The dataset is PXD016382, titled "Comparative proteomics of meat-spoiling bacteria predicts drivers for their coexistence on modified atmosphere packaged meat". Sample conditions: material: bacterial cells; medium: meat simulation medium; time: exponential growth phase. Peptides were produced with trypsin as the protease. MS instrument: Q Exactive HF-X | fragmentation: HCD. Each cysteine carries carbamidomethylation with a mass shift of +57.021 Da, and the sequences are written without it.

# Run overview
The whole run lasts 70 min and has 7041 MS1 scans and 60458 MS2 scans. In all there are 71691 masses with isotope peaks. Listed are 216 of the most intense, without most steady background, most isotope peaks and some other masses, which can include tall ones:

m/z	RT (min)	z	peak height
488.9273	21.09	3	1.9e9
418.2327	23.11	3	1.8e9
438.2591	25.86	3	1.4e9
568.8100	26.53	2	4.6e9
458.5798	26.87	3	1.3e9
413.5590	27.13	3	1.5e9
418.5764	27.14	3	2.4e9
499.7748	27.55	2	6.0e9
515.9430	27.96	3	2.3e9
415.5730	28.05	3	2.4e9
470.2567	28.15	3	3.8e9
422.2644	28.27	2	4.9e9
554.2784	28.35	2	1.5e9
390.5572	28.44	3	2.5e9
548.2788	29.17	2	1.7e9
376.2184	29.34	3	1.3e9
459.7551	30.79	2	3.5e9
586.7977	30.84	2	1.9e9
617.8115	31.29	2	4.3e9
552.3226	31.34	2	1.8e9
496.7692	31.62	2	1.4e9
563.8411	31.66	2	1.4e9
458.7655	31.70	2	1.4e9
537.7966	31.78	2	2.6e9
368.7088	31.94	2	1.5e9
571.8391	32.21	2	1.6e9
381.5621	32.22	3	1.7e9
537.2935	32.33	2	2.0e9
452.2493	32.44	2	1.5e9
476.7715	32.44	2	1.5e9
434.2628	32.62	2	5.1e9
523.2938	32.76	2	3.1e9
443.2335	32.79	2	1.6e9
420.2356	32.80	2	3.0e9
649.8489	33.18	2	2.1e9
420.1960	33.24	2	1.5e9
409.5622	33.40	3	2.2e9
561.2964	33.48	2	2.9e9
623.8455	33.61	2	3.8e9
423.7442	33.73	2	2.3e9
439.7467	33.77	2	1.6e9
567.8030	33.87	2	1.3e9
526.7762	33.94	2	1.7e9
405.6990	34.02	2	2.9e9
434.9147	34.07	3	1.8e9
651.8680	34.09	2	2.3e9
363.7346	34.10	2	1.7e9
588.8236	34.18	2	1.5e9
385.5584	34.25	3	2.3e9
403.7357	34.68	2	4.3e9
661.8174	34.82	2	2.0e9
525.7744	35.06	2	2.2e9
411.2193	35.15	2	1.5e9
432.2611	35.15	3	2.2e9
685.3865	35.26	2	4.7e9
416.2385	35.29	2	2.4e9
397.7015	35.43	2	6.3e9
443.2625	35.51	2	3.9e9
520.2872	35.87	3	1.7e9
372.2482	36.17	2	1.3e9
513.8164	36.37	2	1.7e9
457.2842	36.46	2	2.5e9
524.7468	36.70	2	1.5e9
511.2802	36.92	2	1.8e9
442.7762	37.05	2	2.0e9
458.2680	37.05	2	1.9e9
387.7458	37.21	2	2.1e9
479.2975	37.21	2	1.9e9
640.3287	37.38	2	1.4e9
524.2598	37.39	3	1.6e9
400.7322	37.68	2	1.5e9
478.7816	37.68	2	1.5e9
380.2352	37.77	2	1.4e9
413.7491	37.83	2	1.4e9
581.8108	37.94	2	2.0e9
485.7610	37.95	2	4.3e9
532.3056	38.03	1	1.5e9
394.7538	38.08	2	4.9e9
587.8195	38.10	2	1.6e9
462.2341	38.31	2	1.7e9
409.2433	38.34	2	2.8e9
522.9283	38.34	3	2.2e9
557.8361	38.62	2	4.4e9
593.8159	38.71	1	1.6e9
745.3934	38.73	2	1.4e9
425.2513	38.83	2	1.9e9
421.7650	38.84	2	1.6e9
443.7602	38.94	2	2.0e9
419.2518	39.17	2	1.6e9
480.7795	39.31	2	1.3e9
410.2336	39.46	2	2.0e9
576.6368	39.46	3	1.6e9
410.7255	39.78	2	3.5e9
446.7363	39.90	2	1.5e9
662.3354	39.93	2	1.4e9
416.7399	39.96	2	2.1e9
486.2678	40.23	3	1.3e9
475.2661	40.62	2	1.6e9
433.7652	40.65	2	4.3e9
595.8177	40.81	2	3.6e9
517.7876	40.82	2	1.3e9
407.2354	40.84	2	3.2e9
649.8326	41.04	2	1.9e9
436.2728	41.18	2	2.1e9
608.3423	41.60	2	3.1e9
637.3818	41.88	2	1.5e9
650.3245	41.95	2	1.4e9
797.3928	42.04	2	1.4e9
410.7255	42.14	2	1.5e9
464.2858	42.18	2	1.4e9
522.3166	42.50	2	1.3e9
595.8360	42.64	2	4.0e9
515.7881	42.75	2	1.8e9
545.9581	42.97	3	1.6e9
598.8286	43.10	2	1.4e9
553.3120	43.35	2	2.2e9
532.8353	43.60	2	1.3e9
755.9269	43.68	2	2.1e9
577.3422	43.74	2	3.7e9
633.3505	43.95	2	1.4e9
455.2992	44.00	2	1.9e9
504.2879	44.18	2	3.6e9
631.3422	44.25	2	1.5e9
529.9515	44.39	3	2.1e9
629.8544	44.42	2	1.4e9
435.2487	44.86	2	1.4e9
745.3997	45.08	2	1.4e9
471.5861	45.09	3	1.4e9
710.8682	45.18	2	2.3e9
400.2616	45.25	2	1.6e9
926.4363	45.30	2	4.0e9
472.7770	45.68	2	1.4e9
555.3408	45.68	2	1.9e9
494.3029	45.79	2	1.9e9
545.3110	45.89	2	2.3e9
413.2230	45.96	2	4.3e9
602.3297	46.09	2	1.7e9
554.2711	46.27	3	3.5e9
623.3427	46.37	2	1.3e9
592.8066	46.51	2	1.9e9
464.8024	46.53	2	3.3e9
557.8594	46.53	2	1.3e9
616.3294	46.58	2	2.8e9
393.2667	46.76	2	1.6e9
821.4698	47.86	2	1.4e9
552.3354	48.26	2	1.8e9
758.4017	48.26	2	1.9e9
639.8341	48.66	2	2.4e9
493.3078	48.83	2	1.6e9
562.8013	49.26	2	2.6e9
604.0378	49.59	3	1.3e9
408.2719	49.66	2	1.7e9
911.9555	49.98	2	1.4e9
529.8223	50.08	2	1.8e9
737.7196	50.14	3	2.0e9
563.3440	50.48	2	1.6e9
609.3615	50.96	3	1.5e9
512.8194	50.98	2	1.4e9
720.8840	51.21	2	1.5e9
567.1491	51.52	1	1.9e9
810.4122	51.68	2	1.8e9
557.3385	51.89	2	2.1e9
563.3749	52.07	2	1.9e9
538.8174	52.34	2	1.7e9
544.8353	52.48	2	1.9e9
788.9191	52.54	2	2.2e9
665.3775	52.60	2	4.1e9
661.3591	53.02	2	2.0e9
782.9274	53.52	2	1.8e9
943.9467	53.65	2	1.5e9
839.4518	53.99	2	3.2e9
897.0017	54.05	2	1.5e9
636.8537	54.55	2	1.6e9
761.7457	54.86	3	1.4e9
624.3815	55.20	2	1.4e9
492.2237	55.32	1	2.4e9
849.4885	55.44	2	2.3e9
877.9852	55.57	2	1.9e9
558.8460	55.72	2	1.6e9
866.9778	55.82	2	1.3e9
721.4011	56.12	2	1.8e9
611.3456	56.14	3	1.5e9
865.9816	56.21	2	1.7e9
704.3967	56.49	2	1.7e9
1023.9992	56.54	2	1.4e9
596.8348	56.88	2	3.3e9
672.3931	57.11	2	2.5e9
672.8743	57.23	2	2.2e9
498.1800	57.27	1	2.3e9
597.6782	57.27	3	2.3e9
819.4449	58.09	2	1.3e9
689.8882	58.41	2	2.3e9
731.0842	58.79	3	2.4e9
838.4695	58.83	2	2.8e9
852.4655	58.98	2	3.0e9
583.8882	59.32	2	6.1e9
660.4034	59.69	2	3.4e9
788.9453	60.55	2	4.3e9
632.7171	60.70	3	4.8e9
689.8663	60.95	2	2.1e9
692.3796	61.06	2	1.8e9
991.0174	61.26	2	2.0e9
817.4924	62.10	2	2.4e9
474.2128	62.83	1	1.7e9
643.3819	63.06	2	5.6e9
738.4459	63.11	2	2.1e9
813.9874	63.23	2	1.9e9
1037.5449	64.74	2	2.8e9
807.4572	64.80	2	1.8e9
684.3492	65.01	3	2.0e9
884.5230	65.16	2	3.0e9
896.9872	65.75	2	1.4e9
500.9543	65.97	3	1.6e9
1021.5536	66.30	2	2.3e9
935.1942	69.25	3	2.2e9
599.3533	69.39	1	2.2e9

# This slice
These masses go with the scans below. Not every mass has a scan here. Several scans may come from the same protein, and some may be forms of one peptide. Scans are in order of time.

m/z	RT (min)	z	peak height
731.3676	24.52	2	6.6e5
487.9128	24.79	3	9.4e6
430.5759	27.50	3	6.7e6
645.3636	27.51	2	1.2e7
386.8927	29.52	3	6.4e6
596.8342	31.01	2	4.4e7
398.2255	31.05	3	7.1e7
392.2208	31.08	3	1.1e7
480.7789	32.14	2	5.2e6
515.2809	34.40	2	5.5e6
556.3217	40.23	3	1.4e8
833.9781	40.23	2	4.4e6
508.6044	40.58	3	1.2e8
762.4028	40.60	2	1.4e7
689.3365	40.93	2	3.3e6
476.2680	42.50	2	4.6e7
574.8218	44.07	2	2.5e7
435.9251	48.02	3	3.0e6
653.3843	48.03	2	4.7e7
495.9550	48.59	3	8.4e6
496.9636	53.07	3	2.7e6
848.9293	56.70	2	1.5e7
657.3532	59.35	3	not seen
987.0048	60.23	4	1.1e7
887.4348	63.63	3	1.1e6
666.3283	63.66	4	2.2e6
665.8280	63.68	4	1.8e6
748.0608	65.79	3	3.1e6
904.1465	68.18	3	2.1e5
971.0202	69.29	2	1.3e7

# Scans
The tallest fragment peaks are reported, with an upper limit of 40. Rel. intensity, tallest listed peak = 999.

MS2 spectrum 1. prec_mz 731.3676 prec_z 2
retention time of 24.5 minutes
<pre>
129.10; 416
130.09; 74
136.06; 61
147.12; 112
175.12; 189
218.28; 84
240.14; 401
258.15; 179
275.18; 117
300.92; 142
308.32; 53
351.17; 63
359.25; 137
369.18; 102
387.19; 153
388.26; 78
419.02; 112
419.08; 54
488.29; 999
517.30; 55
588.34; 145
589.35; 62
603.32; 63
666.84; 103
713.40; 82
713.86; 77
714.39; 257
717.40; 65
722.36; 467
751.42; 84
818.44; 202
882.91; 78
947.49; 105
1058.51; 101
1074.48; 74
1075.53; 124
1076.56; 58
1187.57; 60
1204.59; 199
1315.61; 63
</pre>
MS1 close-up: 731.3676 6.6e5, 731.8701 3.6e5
Ion assignments:
147.12 y1
275.18 y2
388.26 y3
517.30 y4
588.34 y5
717.40 y6
818.44 y7
947.49 y8
1075.53 y9
1204.59 y10
666.84 y11²⁺
258.15 b2
387.19 b3
1074.48 b9
1315.61 b11
129.10 y1-H2O
130.09 y1-NH3
1058.51 y9-NH3
240.14 b2-H2O
369.18 b3-H2O
722.36 parent-H2O²⁺
Match: EKEQETEAEIQK
ID confidence: high, 99%

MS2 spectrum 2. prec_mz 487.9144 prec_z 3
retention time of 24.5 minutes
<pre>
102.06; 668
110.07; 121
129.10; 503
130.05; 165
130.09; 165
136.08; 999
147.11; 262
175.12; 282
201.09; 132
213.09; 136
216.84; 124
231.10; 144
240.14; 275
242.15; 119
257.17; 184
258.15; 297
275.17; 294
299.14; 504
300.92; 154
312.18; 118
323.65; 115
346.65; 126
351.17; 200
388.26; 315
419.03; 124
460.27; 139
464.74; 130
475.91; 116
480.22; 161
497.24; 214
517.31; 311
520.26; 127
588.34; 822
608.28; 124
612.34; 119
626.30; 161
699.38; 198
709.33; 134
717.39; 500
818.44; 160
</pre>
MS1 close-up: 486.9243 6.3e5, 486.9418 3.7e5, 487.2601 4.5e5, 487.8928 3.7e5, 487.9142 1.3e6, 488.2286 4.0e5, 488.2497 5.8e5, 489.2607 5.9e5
Same neutral mass as scan 1, in a different charge state and at about the same time. Shared peaks include that scan's b2, y1, y2, y3, y4, y5, y6 and y7.
Ion assignments:
147.11 y1
275.17 y2
388.26 y3
517.31 y4
588.34 y5
717.39 y6
818.44 y7
258.15 b2
129.10 y1-H2O
130.09 y1-NH3
257.17 y2-H2O
699.38 y6-H2O
240.14 b2-H2O
497.24 b4-H2O
626.30 b5-H2O
102.06 a1
201.09 internal EA
213.09 internal ET-H2O
231.10 internal ET
242.15 internal IQ
Match: EKEQETEAEIQK
ID confidence: high, 99%

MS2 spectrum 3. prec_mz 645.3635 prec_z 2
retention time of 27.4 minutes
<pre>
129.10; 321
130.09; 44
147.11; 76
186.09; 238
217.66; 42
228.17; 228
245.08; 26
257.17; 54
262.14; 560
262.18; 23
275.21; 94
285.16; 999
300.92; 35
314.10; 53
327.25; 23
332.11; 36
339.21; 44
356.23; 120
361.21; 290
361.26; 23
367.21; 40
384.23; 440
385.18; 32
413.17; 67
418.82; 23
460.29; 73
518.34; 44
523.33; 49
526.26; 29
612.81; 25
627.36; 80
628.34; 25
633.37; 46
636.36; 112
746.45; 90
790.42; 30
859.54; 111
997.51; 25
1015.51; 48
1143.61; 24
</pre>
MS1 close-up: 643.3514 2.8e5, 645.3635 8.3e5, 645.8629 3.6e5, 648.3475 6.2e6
Ion assignments:
147.11 y1
275.21 y2
518.34 y4
633.37 y5
746.45 y6
859.54 y7
523.33 y9²⁺
245.08 b2
332.11 b3
1015.51 b9
1143.61 b10
129.10 y1-H2O
130.09 y1-NH3
314.10 b3-H2O
413.17 b4-H2O
526.26 b5-H2O
636.36 parent-H2O²⁺
Match: EDSVLLDKDKK
ID confidence: high, 99%

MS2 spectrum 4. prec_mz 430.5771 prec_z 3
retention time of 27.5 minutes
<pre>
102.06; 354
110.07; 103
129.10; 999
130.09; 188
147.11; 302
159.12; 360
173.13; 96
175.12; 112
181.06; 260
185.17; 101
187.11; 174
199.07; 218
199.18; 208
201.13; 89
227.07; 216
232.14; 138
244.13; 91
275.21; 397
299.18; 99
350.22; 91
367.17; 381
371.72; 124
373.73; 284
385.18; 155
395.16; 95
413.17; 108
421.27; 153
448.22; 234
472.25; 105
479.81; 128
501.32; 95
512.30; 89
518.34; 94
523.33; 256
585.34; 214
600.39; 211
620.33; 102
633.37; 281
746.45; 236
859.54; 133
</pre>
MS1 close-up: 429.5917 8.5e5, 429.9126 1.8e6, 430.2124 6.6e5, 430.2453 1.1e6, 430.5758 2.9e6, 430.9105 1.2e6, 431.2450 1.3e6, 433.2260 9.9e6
Same neutral mass as scan 3, in a different charge state and at about the same time. The peaks in common include scan 3's y1, y2, y4, y5, y6, y7 and y9²⁺.
Ion assignments:
147.11 y1
275.21 y2
518.34 y4
633.37 y5
746.45 y6
373.73 y6²⁺
859.54 y7
479.81 y8²⁺
523.33 y9²⁺
129.10 y1-H2O
130.09 y1-NH3
187.11 y3-NH3²⁺
421.27 y7-H2O²⁺
227.07 b2-H2O
413.17 b4-H2O
102.06 a1
244.13 internal DK
472.25 internal LDKD
Match: EDSVLLDKDKK
ID confidence: high, 99%

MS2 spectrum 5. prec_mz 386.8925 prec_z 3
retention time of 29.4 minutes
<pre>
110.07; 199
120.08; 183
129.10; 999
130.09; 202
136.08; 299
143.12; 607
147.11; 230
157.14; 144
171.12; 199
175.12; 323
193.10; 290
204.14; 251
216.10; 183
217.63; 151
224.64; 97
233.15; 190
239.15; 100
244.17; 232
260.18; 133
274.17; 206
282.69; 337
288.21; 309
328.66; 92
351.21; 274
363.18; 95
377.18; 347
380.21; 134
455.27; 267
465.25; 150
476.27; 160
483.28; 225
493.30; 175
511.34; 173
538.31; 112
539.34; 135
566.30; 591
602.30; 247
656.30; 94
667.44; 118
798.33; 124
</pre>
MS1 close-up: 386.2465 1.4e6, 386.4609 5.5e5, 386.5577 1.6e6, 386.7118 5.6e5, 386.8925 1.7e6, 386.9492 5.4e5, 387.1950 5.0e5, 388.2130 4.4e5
Ion assignments:
147.11 y1
204.14 y2
351.21 y3
465.25 y4
566.30 y5
380.21 b3
493.30 b4
129.10 y1-H2O
130.09 y1-NH3
363.18 b3-NH3
476.27 b4-NH3
110.07 imm H
120.08 imm F
Match: KHNLVTNFGK with an M+1 precursor
ID confidence: high, 99%

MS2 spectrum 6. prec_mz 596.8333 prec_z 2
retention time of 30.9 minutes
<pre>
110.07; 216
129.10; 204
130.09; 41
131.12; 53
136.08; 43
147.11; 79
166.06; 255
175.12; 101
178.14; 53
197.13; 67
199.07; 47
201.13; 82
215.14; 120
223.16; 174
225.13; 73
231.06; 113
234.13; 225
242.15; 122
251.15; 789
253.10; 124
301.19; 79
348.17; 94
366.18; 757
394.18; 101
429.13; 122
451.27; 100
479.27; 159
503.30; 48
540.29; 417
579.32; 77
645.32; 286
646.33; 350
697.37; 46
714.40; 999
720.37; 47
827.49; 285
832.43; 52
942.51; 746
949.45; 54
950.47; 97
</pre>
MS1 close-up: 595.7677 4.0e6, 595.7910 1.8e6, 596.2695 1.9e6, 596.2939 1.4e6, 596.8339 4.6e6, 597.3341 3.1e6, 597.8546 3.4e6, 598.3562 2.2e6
Ion assignments:
175.12 y1
503.30 y4
714.40 y6
827.49 y7
942.51 y8
540.29 y9²⁺
251.15 b2
366.18 b3
479.27 b4
697.37 y6-NH3
348.17 b3-H2O
223.16 a2
451.27 a4
201.13 internal TV
253.10 internal HD
110.07 imm H
Match: LHDIPNTVQR
ID confidence: high, 99%

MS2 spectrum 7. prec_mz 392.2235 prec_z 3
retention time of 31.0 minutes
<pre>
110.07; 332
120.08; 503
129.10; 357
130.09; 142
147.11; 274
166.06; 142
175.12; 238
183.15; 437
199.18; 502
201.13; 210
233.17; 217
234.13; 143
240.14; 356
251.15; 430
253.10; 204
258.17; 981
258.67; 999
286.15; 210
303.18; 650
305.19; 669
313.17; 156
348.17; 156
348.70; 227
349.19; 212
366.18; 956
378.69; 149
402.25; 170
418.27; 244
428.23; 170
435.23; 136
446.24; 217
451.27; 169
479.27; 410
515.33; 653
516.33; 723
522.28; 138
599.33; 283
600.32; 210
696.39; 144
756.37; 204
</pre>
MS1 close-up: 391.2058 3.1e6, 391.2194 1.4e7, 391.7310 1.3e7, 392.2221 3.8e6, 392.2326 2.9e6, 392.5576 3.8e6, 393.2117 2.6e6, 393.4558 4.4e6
Against scan 6, this peptide measures about 18.00 Da lighter. The peaks in common include scan 6's b2, b3, b4 and y1. Shifted by that mass: scan 6's y6 to 696.39.
Ion assignments:
175.12 y1
303.18 y2
402.25 y3
599.33 y5
696.39 y6
348.70 y6²⁺
251.15 b2
366.18 b3
479.27 b4
240.14 b4²⁺
286.15 y2-NH3
522.28 y9-H2O²⁺
348.17 b3-H2O
756.37 b7-NH3
378.69 b7-NH3²⁺
428.23 b8-NH3²⁺
451.27 a4
110.07 imm H
Match: LHDIPNT(-18.01)VQR
ID confidence: fairly high, 85%
Other possibilities: something else - very low, 15%

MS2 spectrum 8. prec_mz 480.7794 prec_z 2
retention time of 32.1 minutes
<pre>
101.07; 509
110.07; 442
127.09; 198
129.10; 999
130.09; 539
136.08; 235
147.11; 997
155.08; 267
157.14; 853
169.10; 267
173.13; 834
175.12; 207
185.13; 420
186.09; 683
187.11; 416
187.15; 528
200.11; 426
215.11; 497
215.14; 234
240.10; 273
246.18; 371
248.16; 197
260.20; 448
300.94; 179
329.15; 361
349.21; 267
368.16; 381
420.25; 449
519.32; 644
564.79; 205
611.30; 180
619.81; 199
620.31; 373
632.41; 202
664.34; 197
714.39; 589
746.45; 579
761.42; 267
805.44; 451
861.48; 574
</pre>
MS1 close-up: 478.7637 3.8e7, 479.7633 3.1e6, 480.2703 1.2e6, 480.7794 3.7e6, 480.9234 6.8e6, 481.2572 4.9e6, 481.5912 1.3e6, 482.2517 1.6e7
Ion assignments:
147.11 y1
248.16 y2
349.21 y3
420.25 y4
519.32 y5
632.41 y6
746.45 y7
861.48 y8
215.11 b2
329.15 b3
129.10 y1-H2O
130.09 y1-NH3
187.11 a2
Match: VDNLVATTK
ID confidence: high, 99%

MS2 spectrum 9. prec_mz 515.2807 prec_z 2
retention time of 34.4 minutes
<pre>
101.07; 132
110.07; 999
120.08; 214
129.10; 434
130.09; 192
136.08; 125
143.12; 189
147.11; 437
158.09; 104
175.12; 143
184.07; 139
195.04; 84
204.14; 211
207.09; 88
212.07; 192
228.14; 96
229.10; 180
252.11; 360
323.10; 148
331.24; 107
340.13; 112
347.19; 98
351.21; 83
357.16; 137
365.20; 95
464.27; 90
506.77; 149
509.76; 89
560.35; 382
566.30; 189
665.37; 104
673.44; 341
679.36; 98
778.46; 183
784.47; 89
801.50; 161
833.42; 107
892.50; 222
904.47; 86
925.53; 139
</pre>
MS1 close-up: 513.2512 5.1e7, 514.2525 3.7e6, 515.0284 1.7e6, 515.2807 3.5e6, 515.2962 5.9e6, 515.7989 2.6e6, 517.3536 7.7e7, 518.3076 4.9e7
Ion assignments:
147.11 y1
204.14 y2
351.21 y3
566.30 y5
665.37 y6
778.46 y7
892.50 y8
252.11 b2
365.20 b3
464.27 b4
679.36 b6
129.10 y1-H2O
130.09 y1-NH3
347.19 b3-H2O
506.77 parent-NH3²⁺
228.14 internal NL
110.07 imm H
120.08 imm F
Match: HNLVTNFGK
ID confidence: fairly high, 90%

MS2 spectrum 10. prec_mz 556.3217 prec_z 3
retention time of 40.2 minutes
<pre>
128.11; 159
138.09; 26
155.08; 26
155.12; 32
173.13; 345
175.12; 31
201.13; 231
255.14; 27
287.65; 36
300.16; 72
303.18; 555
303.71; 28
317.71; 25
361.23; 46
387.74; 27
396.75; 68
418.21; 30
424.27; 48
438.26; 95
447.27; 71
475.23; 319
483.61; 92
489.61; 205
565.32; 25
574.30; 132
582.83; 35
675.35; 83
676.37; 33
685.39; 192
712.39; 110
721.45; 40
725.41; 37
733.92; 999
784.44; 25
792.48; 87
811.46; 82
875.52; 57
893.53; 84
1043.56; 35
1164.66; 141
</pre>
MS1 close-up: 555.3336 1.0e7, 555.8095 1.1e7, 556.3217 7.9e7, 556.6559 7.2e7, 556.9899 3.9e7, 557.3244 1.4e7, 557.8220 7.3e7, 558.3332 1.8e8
Ion assignments:
175.12 y1
303.18 y2
418.21 y3
475.23 y4
574.30 y5
287.65 y5²⁺
675.35 y6
1043.56 y10
685.39 y13²⁺
733.92 y14²⁺
489.61 y14³⁺
784.44 y15²⁺
201.13 b2
721.45 b7
361.23 b7²⁺
725.41 y14-NH3²⁺
173.13 a2
155.08 internal PG
424.27 internal PGIR
Match: VTPGIRPLSATVGDQR
ID confidence: high, 99%

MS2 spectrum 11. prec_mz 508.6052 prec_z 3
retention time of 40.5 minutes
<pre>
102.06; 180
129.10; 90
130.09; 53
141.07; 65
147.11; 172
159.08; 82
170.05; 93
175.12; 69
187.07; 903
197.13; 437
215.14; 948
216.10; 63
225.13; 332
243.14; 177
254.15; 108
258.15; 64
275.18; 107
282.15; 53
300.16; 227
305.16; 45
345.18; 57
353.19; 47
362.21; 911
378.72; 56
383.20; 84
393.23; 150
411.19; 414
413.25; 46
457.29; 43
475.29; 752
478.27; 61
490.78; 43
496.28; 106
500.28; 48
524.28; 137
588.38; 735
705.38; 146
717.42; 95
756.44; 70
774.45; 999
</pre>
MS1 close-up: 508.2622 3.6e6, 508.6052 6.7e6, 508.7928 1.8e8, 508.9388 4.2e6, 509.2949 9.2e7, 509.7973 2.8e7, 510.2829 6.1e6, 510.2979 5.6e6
Ion assignments:
175.12 y1
Match: LGVDMVNVHAAGGQR
ID confidence: low, 60%
Other possibilities: something else - low, 40%

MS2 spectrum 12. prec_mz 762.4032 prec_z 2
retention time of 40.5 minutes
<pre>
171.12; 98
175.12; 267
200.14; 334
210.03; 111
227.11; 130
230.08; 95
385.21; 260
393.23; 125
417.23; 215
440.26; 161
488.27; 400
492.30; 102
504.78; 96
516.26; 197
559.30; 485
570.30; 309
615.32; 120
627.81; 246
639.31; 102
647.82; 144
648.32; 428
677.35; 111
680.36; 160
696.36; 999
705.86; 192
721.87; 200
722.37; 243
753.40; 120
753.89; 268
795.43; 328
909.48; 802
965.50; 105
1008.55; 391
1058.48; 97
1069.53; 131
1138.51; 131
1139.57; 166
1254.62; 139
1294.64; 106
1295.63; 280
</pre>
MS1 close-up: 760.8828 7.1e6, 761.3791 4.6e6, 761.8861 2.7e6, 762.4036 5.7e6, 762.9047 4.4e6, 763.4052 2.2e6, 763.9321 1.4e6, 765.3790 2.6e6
Ion assignments:
175.12 y1
417.23 y4
488.27 y5
559.30 y6
696.36 y7
795.43 y8
909.48 y9
1008.55 y10
504.78 y10²⁺
570.30 y11²⁺
1254.62 y12
627.81 y12²⁺
677.35 y13²⁺
705.86 y14²⁺
171.12 b2
385.21 b4
516.26 b5
615.32 b6
965.50 b9
753.40 parent-H2O²⁺
753.89 parent-NH3²⁺
Match: LGVDMVNVHAAGGQR
ID confidence: high, 99%

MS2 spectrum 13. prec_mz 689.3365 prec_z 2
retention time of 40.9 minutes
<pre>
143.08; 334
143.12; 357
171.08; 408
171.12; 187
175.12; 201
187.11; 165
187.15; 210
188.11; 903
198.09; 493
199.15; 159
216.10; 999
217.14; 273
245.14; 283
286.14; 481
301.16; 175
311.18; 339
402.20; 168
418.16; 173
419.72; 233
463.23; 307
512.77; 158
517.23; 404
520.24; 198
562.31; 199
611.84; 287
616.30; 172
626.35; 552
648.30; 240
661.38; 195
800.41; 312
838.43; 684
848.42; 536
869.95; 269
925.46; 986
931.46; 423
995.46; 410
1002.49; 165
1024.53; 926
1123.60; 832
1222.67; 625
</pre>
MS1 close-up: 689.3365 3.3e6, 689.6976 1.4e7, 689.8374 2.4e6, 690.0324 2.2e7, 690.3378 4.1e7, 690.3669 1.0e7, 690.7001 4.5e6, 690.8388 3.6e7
Ion assignments:
175.12 y1
800.41 y8
931.46 y9
1002.49 y10
245.14 b2
217.14 a2
Match: MLMAMGQSGQAPR
ID confidence: fairly high, 90%
Apparently also in the isolation window: NTIDTSNVVVVSPDHGGVTR, charge 3, m/z 689.70; its peaks: b2 216.10, y6 626.35, y8 838.43, y9 925.46, y10 1024.53, y11 1123.60, y12 1222.67

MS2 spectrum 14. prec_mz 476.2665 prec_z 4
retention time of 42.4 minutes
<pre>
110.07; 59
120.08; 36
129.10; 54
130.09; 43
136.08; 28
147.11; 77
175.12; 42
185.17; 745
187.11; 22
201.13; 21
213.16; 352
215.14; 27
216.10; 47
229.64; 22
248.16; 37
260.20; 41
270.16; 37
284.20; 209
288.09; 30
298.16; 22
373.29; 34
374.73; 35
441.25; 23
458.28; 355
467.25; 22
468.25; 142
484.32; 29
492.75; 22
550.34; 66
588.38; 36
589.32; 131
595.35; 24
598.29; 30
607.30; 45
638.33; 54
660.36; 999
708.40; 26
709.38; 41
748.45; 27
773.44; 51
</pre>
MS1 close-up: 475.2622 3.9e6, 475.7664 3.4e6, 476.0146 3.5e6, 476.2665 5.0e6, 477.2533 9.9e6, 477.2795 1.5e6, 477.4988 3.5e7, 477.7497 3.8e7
Ion assignments:
147.11 y1
260.20 y2
373.29 y3
588.38 y5
492.75 b8²⁺
607.30 b11²⁺
129.10 y1-H2O
130.09 y1-NH3
484.32 y4-NH3
598.29 b11-H2O²⁺
110.07 imm H
120.08 imm F
136.08 imm Y
Match: LFHTQGYHATGVSQILK with an M+2 precursor
ID confidence: fairly high, 90%

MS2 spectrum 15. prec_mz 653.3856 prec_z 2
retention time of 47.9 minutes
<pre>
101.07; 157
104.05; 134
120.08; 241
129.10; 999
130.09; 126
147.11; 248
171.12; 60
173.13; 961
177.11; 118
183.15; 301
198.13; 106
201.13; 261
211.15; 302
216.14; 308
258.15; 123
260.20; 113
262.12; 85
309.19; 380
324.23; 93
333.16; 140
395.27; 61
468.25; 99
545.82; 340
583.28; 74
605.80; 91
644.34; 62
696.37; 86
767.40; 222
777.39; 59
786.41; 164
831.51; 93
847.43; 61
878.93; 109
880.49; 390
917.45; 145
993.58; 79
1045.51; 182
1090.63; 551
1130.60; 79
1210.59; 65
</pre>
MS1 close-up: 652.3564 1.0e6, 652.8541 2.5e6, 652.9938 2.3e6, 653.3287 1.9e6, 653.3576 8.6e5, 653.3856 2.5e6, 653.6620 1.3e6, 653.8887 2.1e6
Ion assignments:
147.11 y1
468.25 y4
583.28 y5
696.37 y6
767.40 y7
880.49 y8
993.58 y9
1090.63 y10
545.82 y10²⁺
216.14 b2
129.10 y1-H2O
130.09 y1-NH3
198.13 b2-H2O
324.23 internal PII
395.27 internal PIIA
120.08 imm F
Match: SKPIIALDFSSK
ID confidence: high, 99%

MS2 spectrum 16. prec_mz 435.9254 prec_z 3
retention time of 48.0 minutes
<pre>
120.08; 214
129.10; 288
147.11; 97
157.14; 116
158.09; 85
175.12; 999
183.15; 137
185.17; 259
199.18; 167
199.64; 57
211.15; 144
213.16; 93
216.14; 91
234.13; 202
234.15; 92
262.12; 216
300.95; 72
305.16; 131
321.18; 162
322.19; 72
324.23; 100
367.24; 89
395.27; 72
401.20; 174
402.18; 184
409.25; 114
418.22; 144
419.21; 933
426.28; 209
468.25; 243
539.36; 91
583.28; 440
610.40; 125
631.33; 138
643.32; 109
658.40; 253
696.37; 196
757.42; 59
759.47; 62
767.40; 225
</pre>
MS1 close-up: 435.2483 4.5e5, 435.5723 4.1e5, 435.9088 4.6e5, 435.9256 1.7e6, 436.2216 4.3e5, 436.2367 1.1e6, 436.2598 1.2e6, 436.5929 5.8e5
Same neutral mass as scan 15, in a different charge state and at about the same time. Recurring here: that scan's b2, y1, y4, y5, y6 and y7.
Ion assignments:
147.11 y1
234.15 y2
321.18 y3
468.25 y4
583.28 y5
696.37 y6
767.40 y7
216.14 b2
426.28 b4
539.36 b5
610.40 b6
129.10 y1-H2O
409.25 b4-NH3
324.23 internal PII
120.08 imm F
Match: SKPIIALDFSSK
ID confidence: high, 99%

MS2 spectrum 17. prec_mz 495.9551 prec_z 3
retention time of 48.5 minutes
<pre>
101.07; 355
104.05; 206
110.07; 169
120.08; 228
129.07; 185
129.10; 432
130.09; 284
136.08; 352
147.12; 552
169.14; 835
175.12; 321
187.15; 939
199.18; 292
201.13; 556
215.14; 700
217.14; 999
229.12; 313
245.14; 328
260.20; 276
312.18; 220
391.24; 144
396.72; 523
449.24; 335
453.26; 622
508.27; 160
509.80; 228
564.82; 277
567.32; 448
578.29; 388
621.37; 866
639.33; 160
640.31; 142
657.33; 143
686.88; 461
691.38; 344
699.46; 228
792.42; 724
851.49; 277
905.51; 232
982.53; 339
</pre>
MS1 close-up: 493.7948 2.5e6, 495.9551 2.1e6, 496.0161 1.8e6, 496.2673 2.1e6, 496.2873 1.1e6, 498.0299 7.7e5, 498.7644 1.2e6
Ion assignments:
147.12 y1
260.20 y2
391.24 y3
508.27 y9²⁺
564.82 y10²⁺
621.37 y11²⁺
686.88 y12²⁺
245.14 b2
129.10 y1-H2O
130.09 y1-NH3
217.14 a2
104.05 imm M
Match: IMLINRPAADMLK
ID confidence: high, 99%

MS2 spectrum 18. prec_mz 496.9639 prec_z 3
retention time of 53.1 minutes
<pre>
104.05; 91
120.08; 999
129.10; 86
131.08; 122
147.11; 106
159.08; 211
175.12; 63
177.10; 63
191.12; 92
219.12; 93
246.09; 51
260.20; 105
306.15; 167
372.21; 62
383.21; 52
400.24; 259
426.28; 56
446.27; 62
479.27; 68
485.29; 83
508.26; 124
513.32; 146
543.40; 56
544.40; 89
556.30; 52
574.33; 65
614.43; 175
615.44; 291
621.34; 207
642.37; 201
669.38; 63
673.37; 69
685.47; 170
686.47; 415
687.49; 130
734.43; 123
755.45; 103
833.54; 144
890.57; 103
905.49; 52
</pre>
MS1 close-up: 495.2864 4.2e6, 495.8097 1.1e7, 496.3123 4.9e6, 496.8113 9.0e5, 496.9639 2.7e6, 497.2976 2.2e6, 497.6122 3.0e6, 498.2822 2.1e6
Ion assignments:
175.12 y1
400.24 y3
513.32 y4
642.37 y5
755.45 y6
219.12 b4²⁺
508.26 b5
621.34 b6
734.43 b7
383.21 y3-NH3
Match: EHVAAILLELPQR
ID confidence: high, 98%

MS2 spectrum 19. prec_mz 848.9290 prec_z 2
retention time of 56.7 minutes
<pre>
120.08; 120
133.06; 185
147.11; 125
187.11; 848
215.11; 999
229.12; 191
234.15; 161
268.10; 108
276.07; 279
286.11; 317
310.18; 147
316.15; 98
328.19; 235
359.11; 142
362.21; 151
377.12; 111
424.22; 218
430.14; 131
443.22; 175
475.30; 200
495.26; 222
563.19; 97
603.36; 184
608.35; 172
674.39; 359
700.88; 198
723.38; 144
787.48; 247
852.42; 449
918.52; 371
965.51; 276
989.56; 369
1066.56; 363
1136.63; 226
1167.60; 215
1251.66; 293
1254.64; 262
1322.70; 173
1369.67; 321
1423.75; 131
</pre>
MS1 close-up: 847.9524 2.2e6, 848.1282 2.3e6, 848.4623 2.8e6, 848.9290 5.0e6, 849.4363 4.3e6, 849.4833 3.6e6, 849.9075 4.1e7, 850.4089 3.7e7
Ion assignments:
147.11 y1
310.18 y2
424.22 y3
495.26 y4
608.35 y5
723.38 y6
852.42 y7
965.51 y8
1066.56 y9
1167.60 y10
1254.64 y11
1369.67 y12
215.11 b2
328.19 b3
443.22 b4
187.11 a2
229.12 internal LD
316.15 internal LDS
Match: DVLDSTTIEDLANYK
ID confidence: high, 99%
Apparently also in the isolation window: DCTADFAMLAQLQSK, charge 2, m/z 849.91; its peaks: y2 234.15, b2 276.07, y3 362.21, b3 377.12, y4 475.30, b5 563.19, y5 603.36, y6 674.39, y7 787.48, y8 918.52, y9 989.56, y10 1136.63, y11 1251.66, y12 1322.70, y13 1423.75

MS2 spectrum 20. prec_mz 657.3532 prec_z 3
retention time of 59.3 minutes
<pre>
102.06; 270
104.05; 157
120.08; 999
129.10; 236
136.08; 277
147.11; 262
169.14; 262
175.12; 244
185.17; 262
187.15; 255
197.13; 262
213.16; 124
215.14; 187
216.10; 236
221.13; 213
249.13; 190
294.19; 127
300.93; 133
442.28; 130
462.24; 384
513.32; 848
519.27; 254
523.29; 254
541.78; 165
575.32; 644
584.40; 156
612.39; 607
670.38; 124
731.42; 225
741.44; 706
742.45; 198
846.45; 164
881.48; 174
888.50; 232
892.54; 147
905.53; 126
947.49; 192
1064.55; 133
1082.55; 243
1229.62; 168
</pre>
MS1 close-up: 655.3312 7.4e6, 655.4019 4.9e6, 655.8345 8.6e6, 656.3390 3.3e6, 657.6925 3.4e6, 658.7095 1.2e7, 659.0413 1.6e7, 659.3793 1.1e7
Ion assignments:
175.12 y1
462.24 y4
575.32 y5
731.42 y7
846.45 y8
947.49 y9
104.05 imm M
136.08 imm Y
Match: KLSSILSYMTDGVIATDR
ID confidence: fairly high, 90%

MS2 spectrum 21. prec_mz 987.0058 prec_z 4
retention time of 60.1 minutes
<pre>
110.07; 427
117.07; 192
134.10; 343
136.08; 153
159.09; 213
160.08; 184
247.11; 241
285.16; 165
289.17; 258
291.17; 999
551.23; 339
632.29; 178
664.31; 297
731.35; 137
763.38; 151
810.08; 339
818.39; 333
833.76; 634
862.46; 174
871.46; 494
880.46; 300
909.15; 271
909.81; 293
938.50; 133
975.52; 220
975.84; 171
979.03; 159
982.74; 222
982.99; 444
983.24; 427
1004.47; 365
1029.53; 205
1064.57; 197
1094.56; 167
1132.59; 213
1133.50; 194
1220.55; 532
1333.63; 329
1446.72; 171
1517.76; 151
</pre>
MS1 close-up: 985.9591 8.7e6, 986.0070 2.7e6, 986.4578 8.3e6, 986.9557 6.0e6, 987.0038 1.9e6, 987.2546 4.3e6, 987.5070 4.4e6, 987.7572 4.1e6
Ion assignments:
289.17 y2
632.29 y5
731.35 y6
818.39 y7
1004.47 y8
1133.50 y9
1220.55 y10
1333.63 y11
1446.72 y12
1517.76 y13
1094.56 y30³⁺
551.23 b6
664.31 b7
763.38 b8
862.46 b9
1064.57 b22²⁺
810.08 b24³⁺
833.76 b25³⁺
871.46 b26³⁺
909.15 b27³⁺
982.74 parent-NH3⁴⁺
110.07 imm H
136.08 imm Y
159.09 imm W
982.99 parent-NH3⁴⁺ iso1
983.24 parent-NH3⁴⁺ iso2
Match: AN(-17.03)GSTHIVVGRPITQADDAVAAYHAILSEWSVNNDNR
ID confidence: very low, 35%
Other possibilities: something else - medium, 65%

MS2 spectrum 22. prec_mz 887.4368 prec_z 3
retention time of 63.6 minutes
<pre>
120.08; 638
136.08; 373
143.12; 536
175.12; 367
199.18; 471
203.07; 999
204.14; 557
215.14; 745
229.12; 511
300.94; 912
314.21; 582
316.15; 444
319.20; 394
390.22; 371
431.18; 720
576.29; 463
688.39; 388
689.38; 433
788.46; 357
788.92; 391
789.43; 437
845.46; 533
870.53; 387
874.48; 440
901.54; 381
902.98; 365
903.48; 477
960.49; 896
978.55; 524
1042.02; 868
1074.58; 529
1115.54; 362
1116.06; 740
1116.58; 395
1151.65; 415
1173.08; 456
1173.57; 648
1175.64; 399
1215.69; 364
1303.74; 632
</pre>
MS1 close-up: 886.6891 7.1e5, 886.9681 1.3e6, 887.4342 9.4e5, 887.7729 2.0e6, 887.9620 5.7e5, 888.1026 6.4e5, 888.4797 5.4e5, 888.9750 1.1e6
Ion assignments:
319.20 y3
788.92 y14²⁺
845.46 y15²⁺
902.98 y16²⁺
960.49 y17²⁺
1042.02 y18²⁺
203.07 b2
316.15 b3
431.18 b4
120.08 imm F
136.08 imm Y
903.48 y16²⁺ iso1
Match: SDLDFYDDIYTAFSHHLTSIATK
ID confidence: fairly high, 90%

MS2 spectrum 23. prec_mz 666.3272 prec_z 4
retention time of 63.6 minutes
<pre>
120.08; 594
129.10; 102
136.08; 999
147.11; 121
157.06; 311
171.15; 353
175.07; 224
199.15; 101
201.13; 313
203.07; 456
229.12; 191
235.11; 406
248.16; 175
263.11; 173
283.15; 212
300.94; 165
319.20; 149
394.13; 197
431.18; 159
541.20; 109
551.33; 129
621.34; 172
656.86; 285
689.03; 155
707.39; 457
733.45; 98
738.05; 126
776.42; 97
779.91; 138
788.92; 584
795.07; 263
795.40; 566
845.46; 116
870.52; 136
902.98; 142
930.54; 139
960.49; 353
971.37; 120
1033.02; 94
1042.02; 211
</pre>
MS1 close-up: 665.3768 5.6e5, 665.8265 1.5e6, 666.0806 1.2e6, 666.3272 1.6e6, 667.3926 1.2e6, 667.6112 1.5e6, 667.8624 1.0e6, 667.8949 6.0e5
Ion assignments:
147.11 y1
248.16 y2
319.20 y3
733.45 y7
870.52 y8
621.34 y11²⁺
656.86 y12²⁺
707.39 y13²⁺
788.92 y14²⁺
845.46 y15²⁺
902.98 y16²⁺
960.49 y17²⁺
1042.02 y18²⁺
203.07 b2
431.18 b4
971.37 b8
129.10 y1-H2O
1033.02 y18-H2O²⁺
175.07 a2
201.13 internal SI
229.12 internal DL
235.11 internal FS
263.11 internal DF
394.13 internal YDD
120.08 imm F
136.08 imm Y
Match: SDLDFYDDIYTAFSHHLTSIATK with an M+2 precursor
ID confidence: high, 99%

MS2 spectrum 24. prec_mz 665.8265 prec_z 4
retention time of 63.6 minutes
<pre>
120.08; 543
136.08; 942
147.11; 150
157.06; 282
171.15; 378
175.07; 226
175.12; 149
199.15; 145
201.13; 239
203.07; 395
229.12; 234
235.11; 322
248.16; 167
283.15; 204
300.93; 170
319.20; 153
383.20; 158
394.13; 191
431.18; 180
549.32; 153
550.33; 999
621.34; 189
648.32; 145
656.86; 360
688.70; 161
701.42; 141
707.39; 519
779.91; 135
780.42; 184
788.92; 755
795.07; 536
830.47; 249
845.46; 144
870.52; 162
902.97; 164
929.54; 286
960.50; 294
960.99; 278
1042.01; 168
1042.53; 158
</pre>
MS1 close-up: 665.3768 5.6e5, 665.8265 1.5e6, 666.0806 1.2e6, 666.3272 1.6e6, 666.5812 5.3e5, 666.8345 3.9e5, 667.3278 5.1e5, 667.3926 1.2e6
Same neutral mass as scan 22, at another charge and at about the same time. Shared peaks include scan 22's b2, b4, y3, y14²⁺, y15²⁺, y16²⁺, y17²⁺ and y18²⁺.
Ion assignments:
147.11 y1
248.16 y2
319.20 y3
870.52 y8
621.34 y11²⁺
656.86 y12²⁺
707.39 y13²⁺
788.92 y14²⁺
845.46 y15²⁺
902.97 y16²⁺
960.50 y17²⁺
1042.01 y18²⁺
203.07 b2
431.18 b4
779.91 y14-H2O²⁺
780.42 y14-NH3²⁺
175.07 a2
201.13 internal SI
229.12 internal DL
235.11 internal FS
394.13 internal YDD
120.08 imm F
136.08 imm Y
Match: SDLDFYDDIYTAFSHHLTSIATK
ID confidence: high, 99%

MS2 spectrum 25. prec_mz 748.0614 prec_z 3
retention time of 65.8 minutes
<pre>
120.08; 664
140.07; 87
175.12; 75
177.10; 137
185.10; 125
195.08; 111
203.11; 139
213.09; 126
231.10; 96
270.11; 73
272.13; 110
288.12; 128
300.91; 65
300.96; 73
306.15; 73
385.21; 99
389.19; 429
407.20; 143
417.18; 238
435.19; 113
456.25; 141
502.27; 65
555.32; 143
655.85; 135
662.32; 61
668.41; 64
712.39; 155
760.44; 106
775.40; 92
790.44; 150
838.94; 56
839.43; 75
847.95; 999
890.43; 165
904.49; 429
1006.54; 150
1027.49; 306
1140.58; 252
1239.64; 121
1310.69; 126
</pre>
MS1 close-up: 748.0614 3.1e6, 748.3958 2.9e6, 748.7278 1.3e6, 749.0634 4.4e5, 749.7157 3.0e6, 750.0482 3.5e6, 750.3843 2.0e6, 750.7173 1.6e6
Ion assignments:
175.12 y1
662.32 y5
775.40 y6
890.43 y7
1027.49 y8
1140.58 y9
1239.64 y10
1310.69 y11
655.85 y11²⁺
712.39 y12²⁺
790.44 y14²⁺
847.95 y15²⁺
904.49 y16²⁺
1006.54 y18²⁺
231.10 b2
288.12 b3
435.19 b4
272.13 y4-H2O²⁺
838.94 y15-H2O²⁺
839.43 y15-NH3²⁺
213.09 b2-H2O
270.11 b3-H2O
417.18 b4-H2O
203.11 a2
407.20 a4
306.15 internal TGF
385.21 internal IN(+0.98)GV
120.08 imm F
Match: ETGFIN(+0.98)GVIAVLHDITEQER
ID confidence: high, 99%

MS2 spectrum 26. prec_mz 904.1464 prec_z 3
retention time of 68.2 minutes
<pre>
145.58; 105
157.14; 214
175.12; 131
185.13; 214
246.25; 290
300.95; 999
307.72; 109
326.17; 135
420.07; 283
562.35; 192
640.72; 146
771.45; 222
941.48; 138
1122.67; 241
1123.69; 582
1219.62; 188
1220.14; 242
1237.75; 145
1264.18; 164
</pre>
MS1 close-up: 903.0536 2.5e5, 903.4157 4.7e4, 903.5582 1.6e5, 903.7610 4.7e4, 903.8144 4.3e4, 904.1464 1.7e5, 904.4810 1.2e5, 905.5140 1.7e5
Ion assignments: -
Match: none found

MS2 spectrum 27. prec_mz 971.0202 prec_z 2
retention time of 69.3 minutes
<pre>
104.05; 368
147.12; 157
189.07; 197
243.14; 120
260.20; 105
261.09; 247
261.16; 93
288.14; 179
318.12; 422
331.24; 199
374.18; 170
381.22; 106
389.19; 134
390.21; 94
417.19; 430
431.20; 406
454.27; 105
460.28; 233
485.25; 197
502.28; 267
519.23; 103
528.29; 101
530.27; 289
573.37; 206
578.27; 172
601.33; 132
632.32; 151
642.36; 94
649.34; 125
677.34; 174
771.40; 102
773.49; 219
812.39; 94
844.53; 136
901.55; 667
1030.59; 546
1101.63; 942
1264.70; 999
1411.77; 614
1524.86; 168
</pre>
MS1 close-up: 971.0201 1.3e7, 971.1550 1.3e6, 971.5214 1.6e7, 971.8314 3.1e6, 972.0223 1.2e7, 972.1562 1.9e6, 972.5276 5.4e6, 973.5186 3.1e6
Ion assignments:
147.12 y1
260.20 y2
331.24 y3
460.28 y4
573.37 y5
773.49 y7
844.53 y8
901.55 y9
1030.59 y10
1101.63 y11
1264.70 y12
1411.77 y13
1524.86 y14
288.14 b3
417.19 b4
530.27 b5
677.34 b6
389.19 a4
502.28 a5
189.07 internal GM
261.09 internal ME
261.16 internal LF
318.12 internal GME
374.18 internal MEL
390.21 internal ELF
431.20 internal GMEL
104.05 imm M
Match: VGMELFYAEGASLLEAIK
ID confidence: high, 99%

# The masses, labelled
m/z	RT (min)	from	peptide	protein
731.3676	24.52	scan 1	EKEQETEAEIQK	walK
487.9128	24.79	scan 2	EKEQETEAEIQK	walK
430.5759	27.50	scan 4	EDSVLLDKDKK	walK
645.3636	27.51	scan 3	EDSVLLDKDKK	walK
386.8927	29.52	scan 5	KHNLVTNFGK with an M+1 precursor	pgsA
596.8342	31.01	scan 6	LHDIPNTVQR	pyrF
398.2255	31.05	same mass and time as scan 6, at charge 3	LHDIPNTVQR	pyrF
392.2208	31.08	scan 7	LHDIPNT(-18.01)VQR	pyrF
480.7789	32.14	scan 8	VDNLVATTK	Serine/threonine protein phosphatase (A0A291KH48)
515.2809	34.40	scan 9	HNLVTNFGK	pgsA
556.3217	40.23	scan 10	VTPGIRPLSATVGDQR	pyrF
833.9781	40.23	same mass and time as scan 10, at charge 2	VTPGIRPLSATVGDQR	pyrF
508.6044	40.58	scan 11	LGVDMVNVHAAGGQR (uncertain)	pyrF, if the peptide is right
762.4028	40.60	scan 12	LGVDMVNVHAAGGQR	pyrF
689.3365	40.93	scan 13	MLMAMGQSGQAPR	Amino acid permease (A0A1D2KMQ0)
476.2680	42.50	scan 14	LFHTQGYHATGVSQILK with an M+2 precursor	lmrA
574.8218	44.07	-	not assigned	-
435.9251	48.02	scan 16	SKPIIALDFSSK	pyrF
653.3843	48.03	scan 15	SKPIIALDFSSK	pyrF
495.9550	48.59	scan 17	IMLINRPAADMLK	walK
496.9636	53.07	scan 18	EHVAAILLELPQR	Low specificity L-threonine aldolase (A0A1D2LWJ5)
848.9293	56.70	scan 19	DVLDSTTIEDLANYK	cymR
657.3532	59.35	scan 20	KLSSILSYMTDGVIATDR	walK
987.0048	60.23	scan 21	AN(-17.03)GSTHIVVGRPITQADDAVAAYHAILSEWSVNNDNR (only a guess)	pyrF, if the peptide is right
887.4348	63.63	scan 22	SDLDFYDDIYTAFSHHLTSIATK	lmrA
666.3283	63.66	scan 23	SDLDFYDDIYTAFSHHLTSIATK with an M+2 precursor	lmrA
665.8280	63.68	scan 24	SDLDFYDDIYTAFSHHLTSIATK	lmrA
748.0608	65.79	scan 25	ETGFIN(+0.98)GVIAVLHDITEQER	walK
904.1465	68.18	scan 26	not assigned	-
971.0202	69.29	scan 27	VGMELFYAEGASLLEAIK	pyrF

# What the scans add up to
- Scans 1, 2, 3, 4, 17, 20 and 25: 5 peptides of histidine kinase (walK, A0A1D2K437). These scans cover residues 77-88, 143-153, 273-290, 294-306 and 362-381 of its 619 residues.
- Scans 5 and 9: 2 peptides of CDP-diacylglycerol--glycerol-3-phosphate 3-phosphatidyltransferase (pgsA, A0A1D2LKF2). These scans cover residues 65-74 of its 193 residues.
- Scans 6, 7, 10, 12, 15, 16 and 27: 5 peptides of Orotidine 5'-phosphate decarboxylase (pyrF, A0A1D2LDZ6). These scans cover residues 2-13, 32-49, 61-70, 78-92 and 177-192 of its 238 residues. Scans 11 and 21 may belong here too.
- Scans 14, 22, 23 and 24: 2 peptides of TetR/AcrR family transcriptional regulator (lmrA, A0A1D2KN12). These scans cover residues 19-35 and 73-95 of its 195 residues.